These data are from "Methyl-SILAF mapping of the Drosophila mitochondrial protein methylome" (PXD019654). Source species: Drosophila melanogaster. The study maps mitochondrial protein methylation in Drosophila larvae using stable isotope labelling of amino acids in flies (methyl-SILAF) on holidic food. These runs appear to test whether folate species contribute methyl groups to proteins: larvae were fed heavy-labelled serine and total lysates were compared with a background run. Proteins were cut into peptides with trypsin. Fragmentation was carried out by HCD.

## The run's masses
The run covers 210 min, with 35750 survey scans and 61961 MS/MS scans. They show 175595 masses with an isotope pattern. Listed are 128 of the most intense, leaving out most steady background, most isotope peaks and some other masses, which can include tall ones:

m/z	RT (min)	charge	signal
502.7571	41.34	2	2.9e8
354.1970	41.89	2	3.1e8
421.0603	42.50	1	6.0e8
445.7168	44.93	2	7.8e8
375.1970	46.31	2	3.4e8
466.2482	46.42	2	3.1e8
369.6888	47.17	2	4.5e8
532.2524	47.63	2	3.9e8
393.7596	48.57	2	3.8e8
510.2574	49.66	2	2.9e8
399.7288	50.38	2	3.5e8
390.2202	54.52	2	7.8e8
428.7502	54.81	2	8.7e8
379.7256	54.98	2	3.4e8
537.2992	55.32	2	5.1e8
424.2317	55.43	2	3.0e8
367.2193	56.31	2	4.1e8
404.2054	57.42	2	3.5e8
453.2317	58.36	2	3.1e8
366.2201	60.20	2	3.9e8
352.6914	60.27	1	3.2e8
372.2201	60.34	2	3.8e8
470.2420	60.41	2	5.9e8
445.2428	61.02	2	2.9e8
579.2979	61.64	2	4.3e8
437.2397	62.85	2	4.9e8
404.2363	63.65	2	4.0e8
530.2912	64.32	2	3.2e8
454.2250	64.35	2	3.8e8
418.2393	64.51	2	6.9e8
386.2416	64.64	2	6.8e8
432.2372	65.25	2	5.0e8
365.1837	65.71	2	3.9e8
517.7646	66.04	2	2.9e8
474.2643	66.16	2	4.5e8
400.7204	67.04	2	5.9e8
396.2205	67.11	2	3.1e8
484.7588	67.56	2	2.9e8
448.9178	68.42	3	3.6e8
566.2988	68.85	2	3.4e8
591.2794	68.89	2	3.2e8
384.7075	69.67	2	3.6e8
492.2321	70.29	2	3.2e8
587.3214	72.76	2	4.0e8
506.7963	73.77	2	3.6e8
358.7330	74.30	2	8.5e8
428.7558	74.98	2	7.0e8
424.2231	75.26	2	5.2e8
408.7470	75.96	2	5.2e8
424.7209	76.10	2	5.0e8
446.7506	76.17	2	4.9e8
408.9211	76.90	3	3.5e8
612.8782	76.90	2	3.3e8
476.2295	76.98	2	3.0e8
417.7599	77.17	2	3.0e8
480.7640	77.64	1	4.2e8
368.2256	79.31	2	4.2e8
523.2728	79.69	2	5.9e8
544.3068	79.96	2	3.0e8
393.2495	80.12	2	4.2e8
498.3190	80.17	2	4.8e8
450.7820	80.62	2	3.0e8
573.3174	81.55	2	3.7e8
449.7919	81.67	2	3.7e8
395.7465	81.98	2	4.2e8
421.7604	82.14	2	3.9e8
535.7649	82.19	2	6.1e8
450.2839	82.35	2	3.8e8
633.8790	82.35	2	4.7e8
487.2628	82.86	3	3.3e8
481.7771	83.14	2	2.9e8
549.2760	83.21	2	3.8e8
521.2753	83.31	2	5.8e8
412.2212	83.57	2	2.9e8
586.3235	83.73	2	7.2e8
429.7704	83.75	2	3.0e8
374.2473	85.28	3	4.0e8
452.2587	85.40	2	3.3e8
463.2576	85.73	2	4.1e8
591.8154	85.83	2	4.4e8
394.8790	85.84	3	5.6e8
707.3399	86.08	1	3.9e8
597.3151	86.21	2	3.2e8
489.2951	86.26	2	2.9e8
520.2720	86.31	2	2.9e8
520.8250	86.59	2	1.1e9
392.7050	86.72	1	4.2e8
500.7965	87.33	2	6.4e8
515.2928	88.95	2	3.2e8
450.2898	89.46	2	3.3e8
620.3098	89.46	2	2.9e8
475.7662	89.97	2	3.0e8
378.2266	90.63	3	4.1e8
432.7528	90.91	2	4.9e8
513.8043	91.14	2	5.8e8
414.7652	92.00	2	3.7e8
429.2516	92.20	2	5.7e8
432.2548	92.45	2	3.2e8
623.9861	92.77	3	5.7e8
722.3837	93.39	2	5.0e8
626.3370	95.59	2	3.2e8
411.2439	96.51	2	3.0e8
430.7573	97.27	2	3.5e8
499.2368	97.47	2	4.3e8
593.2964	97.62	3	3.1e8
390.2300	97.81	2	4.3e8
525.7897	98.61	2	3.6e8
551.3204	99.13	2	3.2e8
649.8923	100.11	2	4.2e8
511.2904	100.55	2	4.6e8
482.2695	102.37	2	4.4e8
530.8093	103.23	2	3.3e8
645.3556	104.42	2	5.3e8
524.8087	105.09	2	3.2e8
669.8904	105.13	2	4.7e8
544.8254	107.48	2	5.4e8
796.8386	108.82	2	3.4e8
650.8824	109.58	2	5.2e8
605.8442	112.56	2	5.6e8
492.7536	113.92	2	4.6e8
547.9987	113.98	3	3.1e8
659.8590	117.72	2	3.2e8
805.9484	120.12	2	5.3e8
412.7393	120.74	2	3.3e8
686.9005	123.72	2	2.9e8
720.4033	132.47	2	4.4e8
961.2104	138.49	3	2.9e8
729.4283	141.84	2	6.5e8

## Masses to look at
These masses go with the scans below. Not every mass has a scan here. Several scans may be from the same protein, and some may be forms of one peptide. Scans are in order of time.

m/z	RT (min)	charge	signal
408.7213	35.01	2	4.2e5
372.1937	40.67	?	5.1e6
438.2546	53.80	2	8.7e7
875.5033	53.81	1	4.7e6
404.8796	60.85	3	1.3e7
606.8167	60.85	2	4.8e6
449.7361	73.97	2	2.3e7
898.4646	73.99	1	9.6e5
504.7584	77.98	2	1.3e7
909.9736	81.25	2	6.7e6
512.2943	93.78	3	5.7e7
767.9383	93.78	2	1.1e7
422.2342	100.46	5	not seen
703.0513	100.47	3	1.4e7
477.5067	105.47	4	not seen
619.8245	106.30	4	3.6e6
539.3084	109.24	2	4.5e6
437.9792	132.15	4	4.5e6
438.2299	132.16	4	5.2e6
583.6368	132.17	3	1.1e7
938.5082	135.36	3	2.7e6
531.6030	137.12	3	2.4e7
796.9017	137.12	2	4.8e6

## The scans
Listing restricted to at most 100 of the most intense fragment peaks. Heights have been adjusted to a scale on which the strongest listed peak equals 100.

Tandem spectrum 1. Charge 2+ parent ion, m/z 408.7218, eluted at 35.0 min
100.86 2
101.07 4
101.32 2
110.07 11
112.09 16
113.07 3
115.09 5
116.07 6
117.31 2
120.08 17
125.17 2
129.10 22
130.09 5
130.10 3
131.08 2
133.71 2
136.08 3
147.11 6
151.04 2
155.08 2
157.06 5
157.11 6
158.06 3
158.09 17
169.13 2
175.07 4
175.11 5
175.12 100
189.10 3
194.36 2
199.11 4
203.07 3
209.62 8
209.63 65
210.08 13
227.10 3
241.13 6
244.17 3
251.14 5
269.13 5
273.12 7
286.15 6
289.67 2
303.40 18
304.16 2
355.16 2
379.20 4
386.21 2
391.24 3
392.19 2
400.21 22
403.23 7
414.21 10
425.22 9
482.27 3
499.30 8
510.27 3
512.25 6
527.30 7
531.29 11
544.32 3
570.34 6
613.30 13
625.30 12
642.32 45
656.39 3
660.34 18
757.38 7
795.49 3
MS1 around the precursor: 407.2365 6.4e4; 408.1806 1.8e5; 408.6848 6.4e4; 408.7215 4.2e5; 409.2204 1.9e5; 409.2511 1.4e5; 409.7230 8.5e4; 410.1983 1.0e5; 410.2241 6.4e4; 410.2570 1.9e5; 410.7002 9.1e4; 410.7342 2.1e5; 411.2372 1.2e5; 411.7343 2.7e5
Possible identities:
#1 REAGVER, probability 0.95
Source protein: NADH dehydrogenase [ubiquinone] 1 alpha subcomplex subunit 9, mitochondrial (ND-39, Q9VPE2)
Annotated peaks: 175.12 (y1) | 304.16 (y2) | 403.23 (y3) | 531.29 (y5) | 660.34 (y6) | 286.15 (b2) | 414.21 (b4) | 642.32 (b6) | 157.11 (y1-H2O) | 158.09 (y1-NH3) | 269.13 (b2-NH3) | 625.30 (b6-NH3) | 386.21 (a4) | 400.21 (parent-NH3^2+) | 112.09 (imm(R-NH3))

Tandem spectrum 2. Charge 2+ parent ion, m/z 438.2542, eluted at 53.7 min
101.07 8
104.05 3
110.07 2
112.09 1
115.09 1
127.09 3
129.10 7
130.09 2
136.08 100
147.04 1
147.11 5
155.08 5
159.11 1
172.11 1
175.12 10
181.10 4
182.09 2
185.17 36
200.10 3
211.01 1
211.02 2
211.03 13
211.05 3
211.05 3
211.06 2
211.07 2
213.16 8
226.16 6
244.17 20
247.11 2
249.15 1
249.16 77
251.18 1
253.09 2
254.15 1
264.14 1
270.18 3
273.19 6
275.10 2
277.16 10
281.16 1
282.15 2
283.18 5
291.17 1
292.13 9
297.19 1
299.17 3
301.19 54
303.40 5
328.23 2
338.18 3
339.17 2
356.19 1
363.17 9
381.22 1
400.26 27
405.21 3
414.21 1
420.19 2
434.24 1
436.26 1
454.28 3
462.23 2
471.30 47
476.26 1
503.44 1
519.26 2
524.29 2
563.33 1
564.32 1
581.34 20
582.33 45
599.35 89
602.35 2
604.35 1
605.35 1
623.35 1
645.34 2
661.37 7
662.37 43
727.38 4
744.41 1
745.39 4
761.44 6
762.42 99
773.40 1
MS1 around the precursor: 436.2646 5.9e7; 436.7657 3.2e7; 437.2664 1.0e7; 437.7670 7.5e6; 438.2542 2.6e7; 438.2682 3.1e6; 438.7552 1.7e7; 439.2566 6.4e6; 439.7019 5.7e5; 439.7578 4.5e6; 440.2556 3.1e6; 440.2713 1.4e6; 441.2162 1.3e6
Possible identities:
#1 IYQAVGPK, probability 0.99
Source protein: NADH dehydrogenase [ubiquinone] 1 alpha subcomplex subunit 9, mitochondrial (ND-39, Q9VPE2)
Annotated peaks: 147.11 (y1) | 244.17 (y2) | 301.19 (y3) | 400.26 (y4) | 471.30 (y5) | 599.35 (y6) | 762.42 (y7) | 277.16 (b2) | 405.21 (b3) | 476.26 (b4) | 129.10 (y1-H2O) | 130.09 (y1-NH3) | 226.16 (y2-H2O) | 283.18 (y3-H2O) | 582.33 (y6-NH3) | 745.39 (y7-NH3) | 249.16 (a2) | 127.09 (internal-GP-CO) | 155.08 (internal-GP) | 172.11 (internal-QA-CO) | 200.10 (internal-QA) | 254.15 (internal-VGP) | 264.14 (internal-YQ-CO) | 292.13 (internal-YQ) | 299.17 (internal-QAV) | 356.19 (internal-QAVG) | 363.17 (internal-YQA) | 462.23 (internal-YQAV) | 101.07 (imm(Q)) | 136.08 (imm(Y))

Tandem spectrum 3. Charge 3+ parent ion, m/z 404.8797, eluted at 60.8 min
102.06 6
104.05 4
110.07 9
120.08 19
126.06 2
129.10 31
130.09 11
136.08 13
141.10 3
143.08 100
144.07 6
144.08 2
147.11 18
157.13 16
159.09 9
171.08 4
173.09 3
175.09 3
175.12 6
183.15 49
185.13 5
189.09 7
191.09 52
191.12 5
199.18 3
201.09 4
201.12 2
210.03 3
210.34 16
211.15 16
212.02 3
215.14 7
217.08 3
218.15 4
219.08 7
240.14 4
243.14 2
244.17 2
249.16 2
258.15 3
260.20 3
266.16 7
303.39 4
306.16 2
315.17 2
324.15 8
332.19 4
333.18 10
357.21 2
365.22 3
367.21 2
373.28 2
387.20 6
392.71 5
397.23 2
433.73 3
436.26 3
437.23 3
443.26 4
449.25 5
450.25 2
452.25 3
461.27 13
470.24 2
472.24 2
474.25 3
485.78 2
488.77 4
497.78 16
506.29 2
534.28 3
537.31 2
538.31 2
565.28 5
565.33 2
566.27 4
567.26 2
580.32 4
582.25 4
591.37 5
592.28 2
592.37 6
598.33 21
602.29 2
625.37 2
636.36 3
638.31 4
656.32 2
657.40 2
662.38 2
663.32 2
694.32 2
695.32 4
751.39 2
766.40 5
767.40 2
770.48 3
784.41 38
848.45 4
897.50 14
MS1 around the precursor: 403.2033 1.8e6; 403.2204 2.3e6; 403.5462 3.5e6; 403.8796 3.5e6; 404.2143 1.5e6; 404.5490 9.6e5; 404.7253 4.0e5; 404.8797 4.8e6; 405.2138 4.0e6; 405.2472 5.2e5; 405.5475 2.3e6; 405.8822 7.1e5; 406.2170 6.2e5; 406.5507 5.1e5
Possible identities:
#1 SMPLWHKGEK, probability 0.99
Source protein: NADH dehydrogenase [ubiquinone] 1 alpha subcomplex subunit 9, mitochondrial (ND-39, Q9VPE2)
Annotated peaks: 147.11 (y1) | 333.18 (y3) | 461.27 (y4) | 598.33 (y5) | 784.41 (y6) | 392.71 (y6^2+) | 897.50 (y7) | 449.25 (y7^2+) | 497.78 (y8^2+) | 332.19 (y8^3+) | 219.08 (b2) | 129.10 (y1-H2O) | 130.09 (y1-NH3) | 258.15 (y2-H2O) | 315.17 (y3-H2O) | 443.26 (y4-H2O) | 580.32 (y5-H2O) | 766.40 (y6-H2O) | 488.77 (y8-H2O^2+) | 191.09 (a2) | 397.23 (internal-PLW) | 437.23 (internal-LWH) | 452.25 (internal-WHK) | 534.28 (internal-PLWH) | 565.33 (internal-LWHK) | 662.38 (internal-PLWHK) | 102.06 (imm(E)) | 104.05 (imm(M)) | 110.07 (imm(H)) | 159.09 (imm(W))
Looks chimeric with: KEVDEATAFAK, charge 3, m/z 403.54; its peaks: 218.15 (y2) | 357.21 (b3) | 365.22 (y3) | 436.26 (y4) | 472.24 (b4) | 537.31 (y5)

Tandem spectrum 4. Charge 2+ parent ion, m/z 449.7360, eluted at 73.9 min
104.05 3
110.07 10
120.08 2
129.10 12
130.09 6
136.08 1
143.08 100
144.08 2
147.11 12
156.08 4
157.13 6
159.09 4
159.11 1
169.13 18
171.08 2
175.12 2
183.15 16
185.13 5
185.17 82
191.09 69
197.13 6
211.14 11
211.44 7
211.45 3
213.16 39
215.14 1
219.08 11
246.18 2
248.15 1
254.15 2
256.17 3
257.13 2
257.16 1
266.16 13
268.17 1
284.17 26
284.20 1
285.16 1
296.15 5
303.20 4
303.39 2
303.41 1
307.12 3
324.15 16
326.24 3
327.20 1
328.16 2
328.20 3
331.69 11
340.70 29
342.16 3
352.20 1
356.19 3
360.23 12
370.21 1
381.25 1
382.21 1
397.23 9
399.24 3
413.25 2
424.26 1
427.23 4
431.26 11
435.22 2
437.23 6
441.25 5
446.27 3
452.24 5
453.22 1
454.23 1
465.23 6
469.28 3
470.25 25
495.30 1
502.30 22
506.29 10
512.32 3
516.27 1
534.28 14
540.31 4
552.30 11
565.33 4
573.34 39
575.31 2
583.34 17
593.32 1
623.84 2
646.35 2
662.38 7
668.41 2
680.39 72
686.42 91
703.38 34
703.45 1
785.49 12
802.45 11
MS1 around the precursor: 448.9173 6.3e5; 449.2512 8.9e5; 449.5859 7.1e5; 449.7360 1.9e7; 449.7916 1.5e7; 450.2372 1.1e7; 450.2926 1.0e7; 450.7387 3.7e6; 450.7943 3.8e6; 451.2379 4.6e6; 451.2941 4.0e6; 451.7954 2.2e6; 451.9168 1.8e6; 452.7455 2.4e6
Compared with scan 3, the neutral mass is about 314.16 Da lighter. Recurring here: scan 3's b2 and y1. Shifted by that mass, divided by the ion's charge: that scan's y5 to 284.17 (y2 here), y6 to 470.25 (y3 here), y7 to 583.34 (y4 here), y8^2+ to 340.70 (y5^2+ here).
Possible identities:
#1 SMPLWHK, probability 0.98
Source protein: NADH dehydrogenase [ubiquinone] 1 alpha subcomplex subunit 9, mitochondrial (ND-39, Q9VPE2)
Annotated peaks: 147.11 (y1) | 284.17 (y2) | 470.25 (y3) | 583.34 (y4) | 680.39 (y5) | 340.70 (y5^2+) | 219.08 (b2) | 129.10 (y1-H2O) | 130.09 (y1-NH3) | 266.16 (y2-H2O) | 452.24 (y3-H2O) | 453.22 (y3-NH3) | 565.33 (y4-H2O) | 191.09 (a2) | 397.23 (internal-PLW) | 437.23 (internal-LWH) | 534.28 (internal-PLWH) | 104.05 (imm(M)) | 110.07 (imm(H)) | 159.09 (imm(W))
Looks chimeric with: IVLAAAGGVK, charge 2, m/z 449.79; its peaks: 213.16 (b2) | 246.18 (y2) | 303.20 (y3) | 326.24 (b3) | 360.23 (y4) | 431.26 (y5) | 502.30 (y6) | 573.34 (y7) | 686.42 (y8) | 785.49 (y9)

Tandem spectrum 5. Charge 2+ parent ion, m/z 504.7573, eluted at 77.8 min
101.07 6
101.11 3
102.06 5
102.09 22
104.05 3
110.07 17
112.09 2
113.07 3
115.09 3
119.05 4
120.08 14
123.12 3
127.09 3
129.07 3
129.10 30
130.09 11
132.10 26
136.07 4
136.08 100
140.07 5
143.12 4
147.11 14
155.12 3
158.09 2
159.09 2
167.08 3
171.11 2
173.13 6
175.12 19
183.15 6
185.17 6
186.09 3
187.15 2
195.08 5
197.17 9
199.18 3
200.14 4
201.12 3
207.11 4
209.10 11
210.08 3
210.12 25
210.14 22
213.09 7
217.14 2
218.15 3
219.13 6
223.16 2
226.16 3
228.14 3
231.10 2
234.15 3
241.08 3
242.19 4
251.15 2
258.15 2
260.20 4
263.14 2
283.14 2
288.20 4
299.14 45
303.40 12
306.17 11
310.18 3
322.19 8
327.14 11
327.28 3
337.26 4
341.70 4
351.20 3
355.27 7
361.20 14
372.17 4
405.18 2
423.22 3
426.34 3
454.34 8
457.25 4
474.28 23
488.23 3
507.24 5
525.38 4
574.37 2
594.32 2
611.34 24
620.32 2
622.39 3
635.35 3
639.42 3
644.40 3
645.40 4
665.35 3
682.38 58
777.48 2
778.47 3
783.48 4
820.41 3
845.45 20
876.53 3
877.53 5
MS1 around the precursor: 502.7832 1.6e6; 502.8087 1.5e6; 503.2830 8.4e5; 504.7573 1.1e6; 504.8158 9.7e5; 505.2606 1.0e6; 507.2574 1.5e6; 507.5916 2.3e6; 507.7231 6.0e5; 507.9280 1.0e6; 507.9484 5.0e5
Possible identities:
#1 YYAHIWR, probability 0.99
Source protein: NADH dehydrogenase [ubiquinone] 1 alpha subcomplex subunit 9, mitochondrial (ND-39, Q9VPE2)
Annotated peaks: 175.12 (y1) | 361.20 (y2) | 474.28 (y3) | 611.34 (y4) | 306.17 (y4^2+) | 682.38 (y5) | 341.70 (y5^2+) | 845.45 (y6) | 423.22 (y6^2+) | 327.14 (b2) | 158.09 (y1-NH3) | 594.32 (y4-NH3) | 665.35 (y5-NH3) | 299.14 (a2) | 209.10 (internal-AH) | 223.16 (internal-HI-CO) | 251.15 (internal-HI) | 322.19 (internal-AHI) | 372.17 (internal-YAH) | 110.07 (imm(H)) | 112.09 (imm(R-NH3)) | 136.08 (imm(Y)) | 159.09 (imm(W))

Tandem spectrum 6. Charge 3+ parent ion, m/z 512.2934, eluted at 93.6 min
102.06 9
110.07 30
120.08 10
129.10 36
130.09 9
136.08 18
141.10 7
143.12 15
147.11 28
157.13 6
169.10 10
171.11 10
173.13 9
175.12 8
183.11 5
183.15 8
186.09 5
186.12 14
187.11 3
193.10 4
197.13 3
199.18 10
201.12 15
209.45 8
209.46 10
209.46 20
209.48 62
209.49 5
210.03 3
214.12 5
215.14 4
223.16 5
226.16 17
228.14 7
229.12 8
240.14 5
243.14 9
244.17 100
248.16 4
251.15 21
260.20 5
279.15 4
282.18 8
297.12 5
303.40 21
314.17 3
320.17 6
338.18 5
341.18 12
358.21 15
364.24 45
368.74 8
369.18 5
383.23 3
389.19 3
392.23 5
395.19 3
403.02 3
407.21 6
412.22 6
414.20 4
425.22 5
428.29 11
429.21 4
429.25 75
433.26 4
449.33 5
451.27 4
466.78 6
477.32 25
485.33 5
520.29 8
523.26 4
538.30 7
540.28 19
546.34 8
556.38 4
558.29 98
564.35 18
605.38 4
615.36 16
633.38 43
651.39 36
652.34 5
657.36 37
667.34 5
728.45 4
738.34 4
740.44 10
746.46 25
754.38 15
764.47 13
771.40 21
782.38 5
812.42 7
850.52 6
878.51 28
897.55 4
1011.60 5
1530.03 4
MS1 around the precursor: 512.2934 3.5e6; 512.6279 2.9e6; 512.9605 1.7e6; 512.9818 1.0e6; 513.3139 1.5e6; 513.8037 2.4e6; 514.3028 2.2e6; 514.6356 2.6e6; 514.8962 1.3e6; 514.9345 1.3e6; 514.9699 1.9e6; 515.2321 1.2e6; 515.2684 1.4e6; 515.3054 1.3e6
Possible identities:
#1 LIHLSSLNVEANPK, probability 0.99
Source protein: NADH dehydrogenase [ubiquinone] 1 alpha subcomplex subunit 9, mitochondrial (ND-39, Q9VPE2)
Annotated peaks: 147.11 (y1) | 244.17 (y2) | 358.21 (y3) | 429.25 (y4) | 558.29 (y5) | 657.36 (y6) | 771.40 (y7) | 364.24 (b3) | 477.32 (b4) | 564.35 (b5) | 651.39 (b6) | 764.47 (b7) | 878.51 (b8) | 129.10 (y1-H2O) | 130.09 (y1-NH3) | 226.16 (y2-H2O) | 341.18 (y3-NH3) | 412.22 (y4-NH3) | 540.28 (y5-H2O) | 754.38 (y7-NH3) | 546.34 (b5-H2O) | 633.38 (b6-H2O) | 746.46 (b7-H2O) | 199.18 (a2) | 449.33 (a4) | 850.52 (a8) | 173.13 (internal-LS-CO) | 183.11 (internal-LS-H2O) | 186.09 (internal-AN) | 186.12 (internal-NV-CO) | 201.12 (internal-LS) | 214.12 (internal-NV) | 223.16 (internal-IH-CO) | 228.14 (internal-LN) | 229.12 (internal-VE) | 251.15 (internal-IH) | 320.17 (internal-HLS-H2O) | 338.18 (internal-HLS) | 414.20 (internal-NVEA) | 425.22 (internal-HLSS) | 451.27 (internal-IHLS) | 102.06 (imm(E)) | 110.07 (imm(H))

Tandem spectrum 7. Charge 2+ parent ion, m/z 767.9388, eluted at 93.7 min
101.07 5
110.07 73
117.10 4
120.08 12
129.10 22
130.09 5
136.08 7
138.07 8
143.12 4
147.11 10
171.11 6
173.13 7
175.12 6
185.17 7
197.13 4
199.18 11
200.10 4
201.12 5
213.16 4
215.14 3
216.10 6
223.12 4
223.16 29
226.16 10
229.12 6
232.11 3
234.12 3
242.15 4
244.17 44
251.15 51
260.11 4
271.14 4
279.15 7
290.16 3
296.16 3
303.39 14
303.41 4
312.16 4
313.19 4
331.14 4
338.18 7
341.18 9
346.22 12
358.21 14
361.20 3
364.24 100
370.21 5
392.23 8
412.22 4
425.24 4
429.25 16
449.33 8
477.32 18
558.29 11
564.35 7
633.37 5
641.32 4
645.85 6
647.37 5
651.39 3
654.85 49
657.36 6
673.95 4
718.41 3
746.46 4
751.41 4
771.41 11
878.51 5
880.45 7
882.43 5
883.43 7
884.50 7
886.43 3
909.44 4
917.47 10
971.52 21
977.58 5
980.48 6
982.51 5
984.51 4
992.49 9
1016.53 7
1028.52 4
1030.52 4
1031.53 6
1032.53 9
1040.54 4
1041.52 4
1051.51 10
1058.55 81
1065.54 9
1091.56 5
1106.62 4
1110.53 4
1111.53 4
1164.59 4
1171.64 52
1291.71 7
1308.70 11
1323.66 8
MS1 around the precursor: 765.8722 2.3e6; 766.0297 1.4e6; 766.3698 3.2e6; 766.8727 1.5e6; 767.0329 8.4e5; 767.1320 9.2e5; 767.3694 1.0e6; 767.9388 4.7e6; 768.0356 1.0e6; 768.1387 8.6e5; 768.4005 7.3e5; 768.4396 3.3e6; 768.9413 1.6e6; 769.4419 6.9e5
Same neutral mass as scan 6, at another charge and at about the same time. Shared peaks include scan 6's b8, y1, y2, y3, y4, y5, y6 and y7.
Possible identities:
#1 LIHLSSLNVEANPK, probability 0.99
Source protein: NADH dehydrogenase [ubiquinone] 1 alpha subcomplex subunit 9, mitochondrial (ND-39, Q9VPE2)
Annotated peaks: 147.11 (y1) | 244.17 (y2) | 358.21 (y3) | 429.25 (y4) | 558.29 (y5) | 657.36 (y6) | 771.41 (y7) | 971.52 (y9) | 1058.55 (y10) | 1171.64 (y11) | 1308.70 (y12) | 654.85 (y12^2+) | 364.24 (b3) | 477.32 (b4) | 564.35 (b5) | 651.39 (b6) | 878.51 (b8) | 977.58 (b9) | 1106.62 (b10) | 1291.71 (b12) | 129.10 (y1-H2O) | 130.09 (y1-NH3) | 226.16 (y2-H2O) | 341.18 (y3-NH3) | 412.22 (y4-NH3) | 1040.54 (y10-H2O) | 1041.52 (y10-NH3) | 645.85 (y12-H2O^2+) | 346.22 (b3-H2O) | 633.37 (b6-H2O) | 746.46 (b7-H2O) | 199.18 (a2) | 449.33 (a4) | 173.13 (internal-LS-CO) | 201.12 (internal-LS) | 223.16 (internal-IH-CO) | 229.12 (internal-VE) | 251.15 (internal-IH) | 338.18 (internal-HLS) | 110.07 (imm(H))

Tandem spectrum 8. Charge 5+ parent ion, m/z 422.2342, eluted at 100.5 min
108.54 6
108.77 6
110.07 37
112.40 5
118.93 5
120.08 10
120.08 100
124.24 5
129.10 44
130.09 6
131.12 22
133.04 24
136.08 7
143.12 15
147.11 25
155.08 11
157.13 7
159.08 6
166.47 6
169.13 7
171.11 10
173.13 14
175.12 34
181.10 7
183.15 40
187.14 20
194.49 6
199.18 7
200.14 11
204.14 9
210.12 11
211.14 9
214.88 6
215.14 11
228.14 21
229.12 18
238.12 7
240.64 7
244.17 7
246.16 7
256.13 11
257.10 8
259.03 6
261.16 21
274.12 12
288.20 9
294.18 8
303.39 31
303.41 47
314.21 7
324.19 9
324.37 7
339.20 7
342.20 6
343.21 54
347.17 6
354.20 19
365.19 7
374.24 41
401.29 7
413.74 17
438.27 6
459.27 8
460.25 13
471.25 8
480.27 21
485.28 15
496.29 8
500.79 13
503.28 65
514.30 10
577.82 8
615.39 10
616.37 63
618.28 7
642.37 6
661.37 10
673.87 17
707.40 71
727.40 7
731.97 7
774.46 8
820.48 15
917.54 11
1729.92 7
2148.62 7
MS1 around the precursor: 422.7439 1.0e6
Possible identities:
#1 AKLNSFIC[Carbamidomethyl]PGTPIGGLHPAR as its M+1 isotope, probability 0.99
Source protein: NADH dehydrogenase [ubiquinone] 1 alpha subcomplex subunit 9, mitochondrial (ND-39, Q9VPE2)
Annotated peaks: 175.12 (y1) | 246.16 (y2) | 343.21 (y3) | 480.27 (y4) | 240.64 (y4^2+) | 707.40 (y7) | 354.20 (y7^2+) | 820.48 (y8) | 917.54 (y9) | 459.27 (y9^2+) | 200.14 (b2) | 514.30 (b5) | 661.37 (b6) | 774.46 (b7) | 500.79 (y10-H2O^2+) | 577.82 (y12-H2O^2+) | 496.29 (b5-H2O) | 228.14 (internal-IGG) | 238.12 (internal-PGT-H2O) | 256.13 (internal-PGT) | 365.19 (internal-GGLH) | 438.27 (internal-PIGGL) | 110.07 (imm(H)) | 120.08 (imm(F)) | 133.04 (imm(C(cam)))

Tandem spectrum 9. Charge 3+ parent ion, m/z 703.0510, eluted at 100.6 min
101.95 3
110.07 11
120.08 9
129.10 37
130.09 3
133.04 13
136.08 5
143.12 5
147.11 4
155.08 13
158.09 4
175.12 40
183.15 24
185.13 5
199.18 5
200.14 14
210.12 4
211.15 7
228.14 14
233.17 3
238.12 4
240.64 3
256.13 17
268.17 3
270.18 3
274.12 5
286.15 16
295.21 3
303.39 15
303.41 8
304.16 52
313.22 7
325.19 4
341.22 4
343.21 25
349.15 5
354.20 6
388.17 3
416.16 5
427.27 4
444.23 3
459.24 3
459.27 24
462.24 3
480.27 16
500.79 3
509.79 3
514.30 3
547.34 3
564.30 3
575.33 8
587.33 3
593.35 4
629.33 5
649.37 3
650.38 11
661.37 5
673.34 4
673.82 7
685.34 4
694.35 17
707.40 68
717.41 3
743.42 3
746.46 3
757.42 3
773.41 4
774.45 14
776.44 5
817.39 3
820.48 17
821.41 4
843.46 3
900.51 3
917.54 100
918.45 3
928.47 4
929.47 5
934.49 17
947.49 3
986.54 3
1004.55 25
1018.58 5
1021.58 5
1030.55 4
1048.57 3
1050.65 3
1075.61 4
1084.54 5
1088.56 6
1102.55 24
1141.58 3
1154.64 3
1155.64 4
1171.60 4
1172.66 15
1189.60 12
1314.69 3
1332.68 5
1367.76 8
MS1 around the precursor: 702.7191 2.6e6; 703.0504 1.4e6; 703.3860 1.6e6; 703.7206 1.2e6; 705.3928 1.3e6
Possible identities:
#1 AKLNSFIC[Carbamidomethyl]PGTPIGGLHPAR as its M+1 isotope, probability 0.99
Source protein: NADH dehydrogenase [ubiquinone] 1 alpha subcomplex subunit 9, mitochondrial (ND-39, Q9VPE2)
Annotated peaks: 175.12 (y1) | 343.21 (y3) | 480.27 (y4) | 240.64 (y4^2+) | 593.35 (y5) | 650.38 (y6) | 707.40 (y7) | 354.20 (y7^2+) | 820.48 (y8) | 917.54 (y9) | 459.27 (y9^2+) | 1018.58 (y10) | 509.79 (y10^2+) | 1075.61 (y11) | 1172.66 (y12) | 1332.68 (y13) | 200.14 (b2) | 313.22 (b3) | 427.27 (b4) | 514.30 (b5) | 661.37 (b6) | 774.45 (b7) | 934.49 (b8) | 1088.56 (b10) | 1189.60 (b11) | 158.09 (y1-NH3) | 900.51 (y9-NH3) | 500.79 (y10-H2O^2+) | 1154.64 (y12-H2O) | 1314.69 (y13-H2O) | 295.21 (b3-H2O) | 757.42 (b7-NH3) | 1171.60 (b11-H2O) | 746.46 (a7) | 155.08 (internal-PG) | 183.15 (internal-PI-CO) | 211.15 (internal-PI) | 228.14 (internal-LN) | 238.12 (internal-PGT-H2O) | 256.13 (internal-PGT) | 268.17 (internal-PIG) | 274.12 (internal-IC[Carbamidomethyl]) | 325.19 (internal-PIGG) | 341.22 (internal-IGGL) | 349.15 (internal-NSF) | 416.16 (internal-C[Carbamidomethyl]PGT) | 462.24 (internal-LNSF) | 575.33 (internal-PIGGLH) | 110.07 (imm(H)) | 120.08 (imm(F)) | 133.04 (imm(C(cam))) | 1155.64 (y12-H2O M+1)

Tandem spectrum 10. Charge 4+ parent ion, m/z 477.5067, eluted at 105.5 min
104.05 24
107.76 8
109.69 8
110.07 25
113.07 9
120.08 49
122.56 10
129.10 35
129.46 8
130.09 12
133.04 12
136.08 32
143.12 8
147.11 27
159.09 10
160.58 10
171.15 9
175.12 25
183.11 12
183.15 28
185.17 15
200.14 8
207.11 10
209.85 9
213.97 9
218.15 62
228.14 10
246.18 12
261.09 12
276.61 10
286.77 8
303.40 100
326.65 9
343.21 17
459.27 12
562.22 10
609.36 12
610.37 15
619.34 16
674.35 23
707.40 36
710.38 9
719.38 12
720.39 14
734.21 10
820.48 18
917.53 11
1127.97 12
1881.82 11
Possible identities:
#1 LNSFIC[Carbamidomethyl]PGTPIGGLHPAR, probability 0.90
Source protein: NADH dehydrogenase [ubiquinone] 1 alpha subcomplex subunit 9, mitochondrial (ND-39, Q9VPE2)
Annotated peaks: 175.12 (y1) | 343.21 (y3) | 707.40 (y7) | 820.48 (y8) | 917.53 (y9) | 459.27 (y9^2+) | 228.14 (b2) | 200.14 (a2) | 110.07 (imm(H)) | 120.08 (imm(F)) | 133.04 (imm(C(cam)))

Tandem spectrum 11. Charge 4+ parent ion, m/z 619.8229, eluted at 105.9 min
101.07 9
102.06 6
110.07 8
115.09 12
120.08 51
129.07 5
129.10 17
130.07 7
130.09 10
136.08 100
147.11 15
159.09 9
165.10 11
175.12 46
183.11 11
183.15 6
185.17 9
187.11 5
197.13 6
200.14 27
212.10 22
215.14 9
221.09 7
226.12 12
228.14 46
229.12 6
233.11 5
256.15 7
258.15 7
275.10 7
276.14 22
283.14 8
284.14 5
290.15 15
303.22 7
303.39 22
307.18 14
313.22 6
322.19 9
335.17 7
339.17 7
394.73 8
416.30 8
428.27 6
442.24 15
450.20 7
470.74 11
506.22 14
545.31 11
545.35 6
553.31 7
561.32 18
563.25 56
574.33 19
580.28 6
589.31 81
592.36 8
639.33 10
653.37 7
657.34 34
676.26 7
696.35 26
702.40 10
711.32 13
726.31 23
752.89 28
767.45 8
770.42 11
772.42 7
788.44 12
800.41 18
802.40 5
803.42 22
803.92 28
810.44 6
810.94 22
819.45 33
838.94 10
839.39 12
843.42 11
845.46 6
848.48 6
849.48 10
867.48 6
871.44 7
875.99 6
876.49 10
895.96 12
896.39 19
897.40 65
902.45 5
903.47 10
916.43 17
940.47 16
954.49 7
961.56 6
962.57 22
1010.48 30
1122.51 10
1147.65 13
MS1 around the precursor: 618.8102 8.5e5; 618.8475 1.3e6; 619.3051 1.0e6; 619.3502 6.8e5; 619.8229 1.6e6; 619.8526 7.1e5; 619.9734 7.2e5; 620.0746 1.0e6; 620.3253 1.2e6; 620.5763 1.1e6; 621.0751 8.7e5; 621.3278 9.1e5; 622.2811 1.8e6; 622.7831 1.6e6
Possible identities:
#1 VRDAFPNATIIRPADIYGSEDR, probability 0.99
Source protein: NADH dehydrogenase [ubiquinone] 1 alpha subcomplex subunit 9, mitochondrial (ND-39, Q9VPE2)
Annotated peaks: 175.12 (y1) | 290.15 (y2) | 506.22 (y4) | 563.25 (y5) | 726.31 (y6) | 839.39 (y7) | 1122.51 (y10) | 696.35 (y12^2+) | 752.89 (y13^2+) | 803.42 (y14^2+) | 838.94 (y15^2+) | 895.96 (y16^2+) | 442.24 (b4) | 589.31 (b5) | 800.41 (b7) | 871.44 (b8) | 819.45 (b15^2+) | 875.99 (b16^2+) | 335.17 (b6-NH3^2+) | 954.49 (b9-H2O) | 810.44 (b15-H2O^2+) | 810.94 (b15-NH3^2+) | 867.48 (b16-NH3^2+) | 561.32 (a5) | 772.42 (a7) | 197.13 (internal-TI-H2O) | 212.10 (internal-PN) | 215.14 (internal-TI) | 221.09 (internal-YG) | 229.12 (internal-DI) | 283.14 (internal-PNA) | 102.06 (imm(E)) | 120.08 (imm(F)) | 136.08 (imm(Y)) | 803.92 (y14^2+ M+1) | 876.49 (b16^2+ M+1)
Looks chimeric with: IPQGWGYNPWSQTGHK, charge 3, m/z 619.30; its peaks: 147.11 (y1) | 639.33 (b6) | 657.34 (y6) | 843.42 (y7) | 916.43 (b8) | 940.47 (y8)

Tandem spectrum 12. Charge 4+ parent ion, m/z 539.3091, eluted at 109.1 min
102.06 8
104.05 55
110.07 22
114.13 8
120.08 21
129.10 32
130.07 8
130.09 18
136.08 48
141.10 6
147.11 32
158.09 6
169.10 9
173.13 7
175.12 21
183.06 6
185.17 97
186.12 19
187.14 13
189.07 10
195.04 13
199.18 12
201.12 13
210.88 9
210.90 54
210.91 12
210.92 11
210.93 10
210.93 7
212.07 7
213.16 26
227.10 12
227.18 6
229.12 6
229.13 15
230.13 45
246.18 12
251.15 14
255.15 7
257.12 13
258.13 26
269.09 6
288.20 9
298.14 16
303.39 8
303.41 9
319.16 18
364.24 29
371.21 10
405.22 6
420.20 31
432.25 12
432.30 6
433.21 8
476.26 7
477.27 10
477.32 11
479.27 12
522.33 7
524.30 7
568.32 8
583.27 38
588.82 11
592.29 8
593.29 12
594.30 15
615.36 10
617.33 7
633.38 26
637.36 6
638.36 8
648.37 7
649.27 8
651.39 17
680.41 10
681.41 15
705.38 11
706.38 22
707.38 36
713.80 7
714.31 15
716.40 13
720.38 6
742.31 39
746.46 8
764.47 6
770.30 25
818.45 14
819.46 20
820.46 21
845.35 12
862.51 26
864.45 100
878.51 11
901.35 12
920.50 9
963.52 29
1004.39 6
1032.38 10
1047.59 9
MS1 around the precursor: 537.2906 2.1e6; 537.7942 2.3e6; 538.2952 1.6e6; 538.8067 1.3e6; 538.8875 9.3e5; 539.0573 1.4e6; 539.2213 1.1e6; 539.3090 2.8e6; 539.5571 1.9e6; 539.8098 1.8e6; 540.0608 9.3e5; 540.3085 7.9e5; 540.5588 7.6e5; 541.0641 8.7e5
Possible identities:
#1 LIHLSSLNVEANPKDLYVK as its M+1 isotope, probability 0.99
Source protein: NADH dehydrogenase [ubiquinone] 1 alpha subcomplex subunit 9, mitochondrial (ND-39, Q9VPE2)
Annotated peaks: 147.11 (y1) | 246.18 (y2) | 522.33 (y4) | 637.36 (y5) | 862.51 (y7) | 1047.59 (y9) | 524.30 (y9^2+) | 588.82 (y10^2+) | 638.36 (y11^2+) | 227.18 (b2) | 364.24 (b3) | 477.32 (b4) | 651.39 (b6) | 764.47 (b7) | 878.51 (b8) | 129.10 (y1-H2O) | 130.09 (y1-NH3) | 633.38 (b6-H2O) | 746.46 (b7-H2O) | 199.18 (a2) | 102.06 (imm(E)) | 110.07 (imm(H)) | 136.08 (imm(Y))

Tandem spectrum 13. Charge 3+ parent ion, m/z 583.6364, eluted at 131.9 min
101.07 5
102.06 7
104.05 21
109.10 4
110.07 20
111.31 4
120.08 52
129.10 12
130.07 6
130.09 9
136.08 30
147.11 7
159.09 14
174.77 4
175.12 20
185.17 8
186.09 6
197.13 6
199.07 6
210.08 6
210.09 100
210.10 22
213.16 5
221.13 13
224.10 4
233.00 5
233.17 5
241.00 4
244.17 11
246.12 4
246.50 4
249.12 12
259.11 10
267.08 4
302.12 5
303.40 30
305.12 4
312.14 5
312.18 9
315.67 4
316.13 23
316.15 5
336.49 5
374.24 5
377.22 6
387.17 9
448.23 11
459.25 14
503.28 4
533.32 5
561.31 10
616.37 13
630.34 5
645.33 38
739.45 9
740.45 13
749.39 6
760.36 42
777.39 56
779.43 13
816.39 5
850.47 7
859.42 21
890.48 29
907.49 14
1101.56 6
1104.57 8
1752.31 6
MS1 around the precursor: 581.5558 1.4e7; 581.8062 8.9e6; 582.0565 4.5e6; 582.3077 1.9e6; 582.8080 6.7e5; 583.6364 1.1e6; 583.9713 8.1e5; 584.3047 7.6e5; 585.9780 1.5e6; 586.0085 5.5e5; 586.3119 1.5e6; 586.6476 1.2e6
Possible identities:
#1 RYQLSELVDWFHR, probability 0.99
Source protein: NADH dehydrogenase [ubiquinone] 1 alpha subcomplex subunit 9, mitochondrial (ND-39, Q9VPE2)
Annotated peaks: 175.12 (y1) | 312.18 (y2) | 459.25 (y3) | 645.33 (y4) | 760.36 (y5) | 859.42 (y6) | 1101.56 (y8) | 448.23 (b3) | 561.31 (b4) | 777.39 (b6) | 890.48 (b7) | 1104.57 (b9) | 630.34 (b5-H2O) | 315.67 (b5-H2O^2+) | 533.32 (a4) | 749.39 (a6) | 185.17 (internal-LV-CO) | 213.16 (internal-LV) | 302.12 (internal-DW) | 101.07 (imm(Q)) | 102.06 (imm(E)) | 110.07 (imm(H)) | 120.08 (imm(F)) | 136.08 (imm(Y)) | 159.09 (imm(W))

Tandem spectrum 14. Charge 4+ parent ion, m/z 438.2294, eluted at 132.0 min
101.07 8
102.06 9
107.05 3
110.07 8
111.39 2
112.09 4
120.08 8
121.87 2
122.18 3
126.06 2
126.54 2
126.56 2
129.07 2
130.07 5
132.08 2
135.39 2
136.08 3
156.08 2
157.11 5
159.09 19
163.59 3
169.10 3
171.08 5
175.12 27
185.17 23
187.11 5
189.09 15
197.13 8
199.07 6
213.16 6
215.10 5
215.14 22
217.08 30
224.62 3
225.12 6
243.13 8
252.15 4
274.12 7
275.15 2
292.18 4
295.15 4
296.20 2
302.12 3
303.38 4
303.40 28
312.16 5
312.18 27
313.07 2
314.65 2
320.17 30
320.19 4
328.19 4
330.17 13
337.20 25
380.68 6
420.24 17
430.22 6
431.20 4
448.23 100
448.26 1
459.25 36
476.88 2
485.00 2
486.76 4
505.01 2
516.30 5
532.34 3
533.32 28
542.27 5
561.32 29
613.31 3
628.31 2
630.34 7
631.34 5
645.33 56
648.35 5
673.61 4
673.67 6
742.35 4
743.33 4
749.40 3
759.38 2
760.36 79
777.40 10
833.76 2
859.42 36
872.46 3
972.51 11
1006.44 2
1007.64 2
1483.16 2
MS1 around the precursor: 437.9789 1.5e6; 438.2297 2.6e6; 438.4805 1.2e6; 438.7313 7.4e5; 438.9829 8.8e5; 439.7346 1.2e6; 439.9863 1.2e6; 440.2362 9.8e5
Possible identities:
#1 RYQLSELVDWFHR as its M+1 isotope, probability 0.99
Source protein: NADH dehydrogenase [ubiquinone] 1 alpha subcomplex subunit 9, mitochondrial (ND-39, Q9VPE2)
Annotated peaks: 175.12 (y1) | 312.18 (y2) | 459.25 (y3) | 645.33 (y4) | 760.36 (y5) | 380.68 (y5^2+) | 859.42 (y6) | 430.22 (y6^2+) | 972.51 (y7) | 486.76 (y7^2+) | 320.17 (b2) | 448.23 (b3) | 224.62 (b3^2+) | 561.32 (b4) | 648.35 (b5) | 777.40 (b6) | 157.11 (y1-H2O) | 295.15 (y2-NH3) | 628.31 (y4-NH3) | 314.65 (y4-NH3^2+) | 742.35 (y5-H2O) | 743.33 (y5-NH3) | 542.27 (y8-H2O^2+) | 431.20 (b3-NH3) | 630.34 (b5-H2O) | 759.38 (b6-H2O) | 872.46 (b7-H2O) | 292.18 (a2) | 420.24 (a3) | 533.32 (a4) | 749.40 (a6) | 185.17 (internal-LV-CO) | 187.11 (internal-VD-CO) | 189.09 (internal-SE-CO) | 199.07 (internal-SE-H2O) | 213.16 (internal-LV) | 215.10 (internal-VD) | 215.14 (internal-EL-CO) | 217.08 (internal-SE) | 225.12 (internal-EL-H2O) | 243.13 (internal-EL) | 274.12 (internal-DW-CO) | 302.12 (internal-DW) | 312.16 (internal-LSE-H2O) | 328.19 (internal-LVD) | 330.17 (internal-LSE) | 101.07 (imm(Q)) | 102.06 (imm(E)) | 110.07 (imm(H)) | 112.09 (imm(R-NH3)) | 120.08 (imm(F)) | 136.08 (imm(Y)) | 159.09 (imm(W))

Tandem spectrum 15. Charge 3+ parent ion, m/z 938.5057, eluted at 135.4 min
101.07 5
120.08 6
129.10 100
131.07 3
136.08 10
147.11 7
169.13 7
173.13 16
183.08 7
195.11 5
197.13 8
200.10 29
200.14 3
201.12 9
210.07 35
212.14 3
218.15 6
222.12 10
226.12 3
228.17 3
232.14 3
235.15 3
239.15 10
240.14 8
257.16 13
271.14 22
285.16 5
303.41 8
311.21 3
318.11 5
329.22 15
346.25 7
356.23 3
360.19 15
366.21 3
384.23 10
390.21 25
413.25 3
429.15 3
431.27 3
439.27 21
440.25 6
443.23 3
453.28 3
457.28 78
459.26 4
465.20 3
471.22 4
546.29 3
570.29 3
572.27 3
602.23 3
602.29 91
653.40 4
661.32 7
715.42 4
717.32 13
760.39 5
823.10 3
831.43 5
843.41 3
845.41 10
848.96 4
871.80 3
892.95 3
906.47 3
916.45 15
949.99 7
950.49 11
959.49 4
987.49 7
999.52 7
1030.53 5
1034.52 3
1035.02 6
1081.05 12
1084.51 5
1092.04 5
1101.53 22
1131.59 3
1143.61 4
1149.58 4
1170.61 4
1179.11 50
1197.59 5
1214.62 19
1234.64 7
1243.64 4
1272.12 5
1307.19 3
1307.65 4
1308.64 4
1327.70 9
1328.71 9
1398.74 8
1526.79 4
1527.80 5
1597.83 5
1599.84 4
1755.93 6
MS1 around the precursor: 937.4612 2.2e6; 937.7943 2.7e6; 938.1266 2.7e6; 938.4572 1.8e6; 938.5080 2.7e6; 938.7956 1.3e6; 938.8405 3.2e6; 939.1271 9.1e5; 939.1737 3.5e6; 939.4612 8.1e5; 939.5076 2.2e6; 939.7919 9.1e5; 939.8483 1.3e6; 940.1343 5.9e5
Possible identities:
#1 TVKQPVYVSDVAQAIINAAKDPDSAGR, probability 0.99
Source protein: NADH dehydrogenase [ubiquinone] 1 alpha subcomplex subunit 9, mitochondrial (ND-39, Q9VPE2)
Annotated peaks: 232.14 (y2) | 390.21 (y4) | 602.29 (y6) | 717.32 (y7) | 845.41 (y8) | 916.45 (y9) | 987.49 (y10) | 1101.53 (y11) | 1214.62 (y12) | 1327.70 (y13) | 1398.74 (y14) | 1526.79 (y15) | 1597.83 (y16) | 848.96 (y17^2+) | 906.47 (y18^2+) | 949.99 (y19^2+) | 999.52 (y20^2+) | 1081.05 (y21^2+) | 1179.11 (y23^2+) | 1307.19 (y25^2+) | 871.80 (y25^3+) | 201.12 (b2) | 329.22 (b3) | 457.28 (b4) | 653.40 (b6) | 1084.51 (y11-NH3) | 1197.59 (y12-NH3) | 1170.61 (y23-NH3^2+) | 1234.64 (y24-NH3^2+) | 311.21 (b3-H2O) | 439.27 (b4-H2O) | 440.25 (b4-NH3) | 173.13 (a2) | 169.13 (internal-PV-CO) | 197.13 (internal-PV) | 200.10 (internal-AQ) | 200.14 (internal-AK) | 226.12 (internal-QP) | 228.17 (internal-VK) | 257.16 (internal-KQ) | 271.14 (internal-AQA) | 356.23 (internal-VKQ) | 360.19 (internal-PVY) | 384.23 (internal-AQAI) | 453.28 (internal-VKQP) | 459.26 (internal-PVYV) | 465.20 (internal-YVSD) | 546.29 (internal-PVYVS) | 661.32 (internal-PVYVSD) | 101.07 (imm(Q)) | 136.08 (imm(Y)) | 950.49 (y19^2+ M+1) | 1328.71 (y13 M+1) | 1527.80 (y15 M+1)

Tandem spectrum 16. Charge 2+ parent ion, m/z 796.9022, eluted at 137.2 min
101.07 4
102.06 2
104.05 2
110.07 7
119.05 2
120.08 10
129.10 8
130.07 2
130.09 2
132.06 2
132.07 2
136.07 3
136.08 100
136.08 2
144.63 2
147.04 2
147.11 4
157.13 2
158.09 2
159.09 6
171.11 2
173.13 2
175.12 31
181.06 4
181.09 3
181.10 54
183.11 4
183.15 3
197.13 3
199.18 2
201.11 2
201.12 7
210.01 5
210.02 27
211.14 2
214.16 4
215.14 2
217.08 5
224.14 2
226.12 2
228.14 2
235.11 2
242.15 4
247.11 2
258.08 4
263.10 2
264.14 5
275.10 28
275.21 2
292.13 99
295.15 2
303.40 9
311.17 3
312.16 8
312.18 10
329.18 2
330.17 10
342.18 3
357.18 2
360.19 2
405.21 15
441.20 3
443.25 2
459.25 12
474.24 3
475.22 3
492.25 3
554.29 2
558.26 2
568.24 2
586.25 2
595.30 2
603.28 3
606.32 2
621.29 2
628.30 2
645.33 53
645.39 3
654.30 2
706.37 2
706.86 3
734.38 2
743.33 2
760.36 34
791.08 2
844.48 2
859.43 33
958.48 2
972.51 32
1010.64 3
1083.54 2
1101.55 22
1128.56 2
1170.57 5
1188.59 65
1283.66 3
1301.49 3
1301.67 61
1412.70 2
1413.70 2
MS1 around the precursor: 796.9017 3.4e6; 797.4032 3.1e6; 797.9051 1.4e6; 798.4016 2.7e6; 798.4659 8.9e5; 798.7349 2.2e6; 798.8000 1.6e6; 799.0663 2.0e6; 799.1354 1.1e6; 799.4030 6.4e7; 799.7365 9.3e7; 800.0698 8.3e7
Relative to scan 13, the neutral mass is about 156.10 Da lighter. Shared peaks include that scan's y1, y2, y3, y4, y5, y6 and y8. Shifted by that mass: scan 13's b3 to 292.13 (b2 here), b4 to 405.21 (b3 here), b6 to 621.29 (b5 here), b7 to 734.38 (b6 here).
Possible identities:
#1 YQLSELVDWFHR, probability 0.99
Source protein: NADH dehydrogenase [ubiquinone] 1 alpha subcomplex subunit 9, mitochondrial (ND-39, Q9VPE2)
Annotated peaks: 175.12 (y1) | 312.18 (y2) | 459.25 (y3) | 645.33 (y4) | 760.36 (y5) | 859.43 (y6) | 972.51 (y7) | 1101.55 (y8) | 1188.59 (y9) | 1301.67 (y10) | 292.13 (b2) | 405.21 (b3) | 492.25 (b4) | 621.29 (b5) | 734.38 (b6) | 158.09 (y1-NH3) | 295.15 (y2-NH3) | 628.30 (y4-NH3) | 743.33 (y5-NH3) | 1083.54 (y8-H2O) | 1170.57 (y9-H2O) | 1283.66 (y10-H2O) | 1412.70 (y11-NH3) | 706.37 (y11-H2O^2+) | 706.86 (y11-NH3^2+) | 275.10 (b2-NH3) | 474.24 (b4-H2O) | 475.22 (b4-NH3) | 603.28 (b5-H2O) | 264.14 (a2) | 173.13 (internal-LS-CO) | 183.11 (internal-LS-H2O) | 201.12 (internal-LS) | 214.16 (internal-QL-CO) | 217.08 (internal-SE) | 242.15 (internal-QL) | 311.17 (internal-QLS-H2O) | 312.16 (internal-LSE-H2O) | 329.18 (internal-QLS) | 330.17 (internal-LSE) | 443.25 (internal-LSEL) | 101.07 (imm(Q)) | 102.06 (imm(E)) | 110.07 (imm(H)) | 120.08 (imm(F)) | 136.08 (imm(Y)) | 159.09 (imm(W)) | 1413.70 (y11-NH3 M+1)

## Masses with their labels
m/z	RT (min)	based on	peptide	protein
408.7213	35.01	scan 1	REAGVER	ND-39
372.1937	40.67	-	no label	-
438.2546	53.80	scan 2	IYQAVGPK	ND-39
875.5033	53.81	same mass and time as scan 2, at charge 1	IYQAVGPK	ND-39
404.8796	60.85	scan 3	SMPLWHKGEK	ND-39
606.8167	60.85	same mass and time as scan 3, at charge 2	SMPLWHKGEK	ND-39
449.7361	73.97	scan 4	SMPLWHK	ND-39
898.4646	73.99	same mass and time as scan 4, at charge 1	SMPLWHK	ND-39
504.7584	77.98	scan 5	YYAHIWR	ND-39
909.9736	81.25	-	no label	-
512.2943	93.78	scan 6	LIHLSSLNVEANPK	ND-39
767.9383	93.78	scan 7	LIHLSSLNVEANPK	ND-39
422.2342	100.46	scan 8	AKLNSFIC[Carbamidomethyl]PGTPIGGLHPAR as its M+1 isotope	ND-39
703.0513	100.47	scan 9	AKLNSFIC[Carbamidomethyl]PGTPIGGLHPAR as its M+1 isotope	ND-39
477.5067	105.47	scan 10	LNSFIC[Carbamidomethyl]PGTPIGGLHPAR	ND-39
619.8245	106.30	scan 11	VRDAFPNATIIRPADIYGSEDR	ND-39
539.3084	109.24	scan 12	LIHLSSLNVEANPKDLYVK as its M+1 isotope	ND-39
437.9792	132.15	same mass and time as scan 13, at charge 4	RYQLSELVDWFHR	ND-39
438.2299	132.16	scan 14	RYQLSELVDWFHR as its M+1 isotope	ND-39
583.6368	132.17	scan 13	RYQLSELVDWFHR	ND-39
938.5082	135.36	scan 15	TVKQPVYVSDVAQAIINAAKDPDSAGR	ND-39
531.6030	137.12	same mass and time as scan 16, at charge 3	YQLSELVDWFHR	ND-39
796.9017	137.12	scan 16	YQLSELVDWFHR	ND-39

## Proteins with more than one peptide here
- Scans 1, 2, 3, 4, 5, 6, 7, 8, 9, 10, 11, 12, 13, 14, 15 and 16: 13 peptides of NADH dehydrogenase [ubiquinone] 1 alpha subcomplex subunit 9, mitochondrial (ND-39, Q9VPE2). These scans cover residues 167-192, 208-229, 233-239, 244-301 and 327-346 of its 416 residues.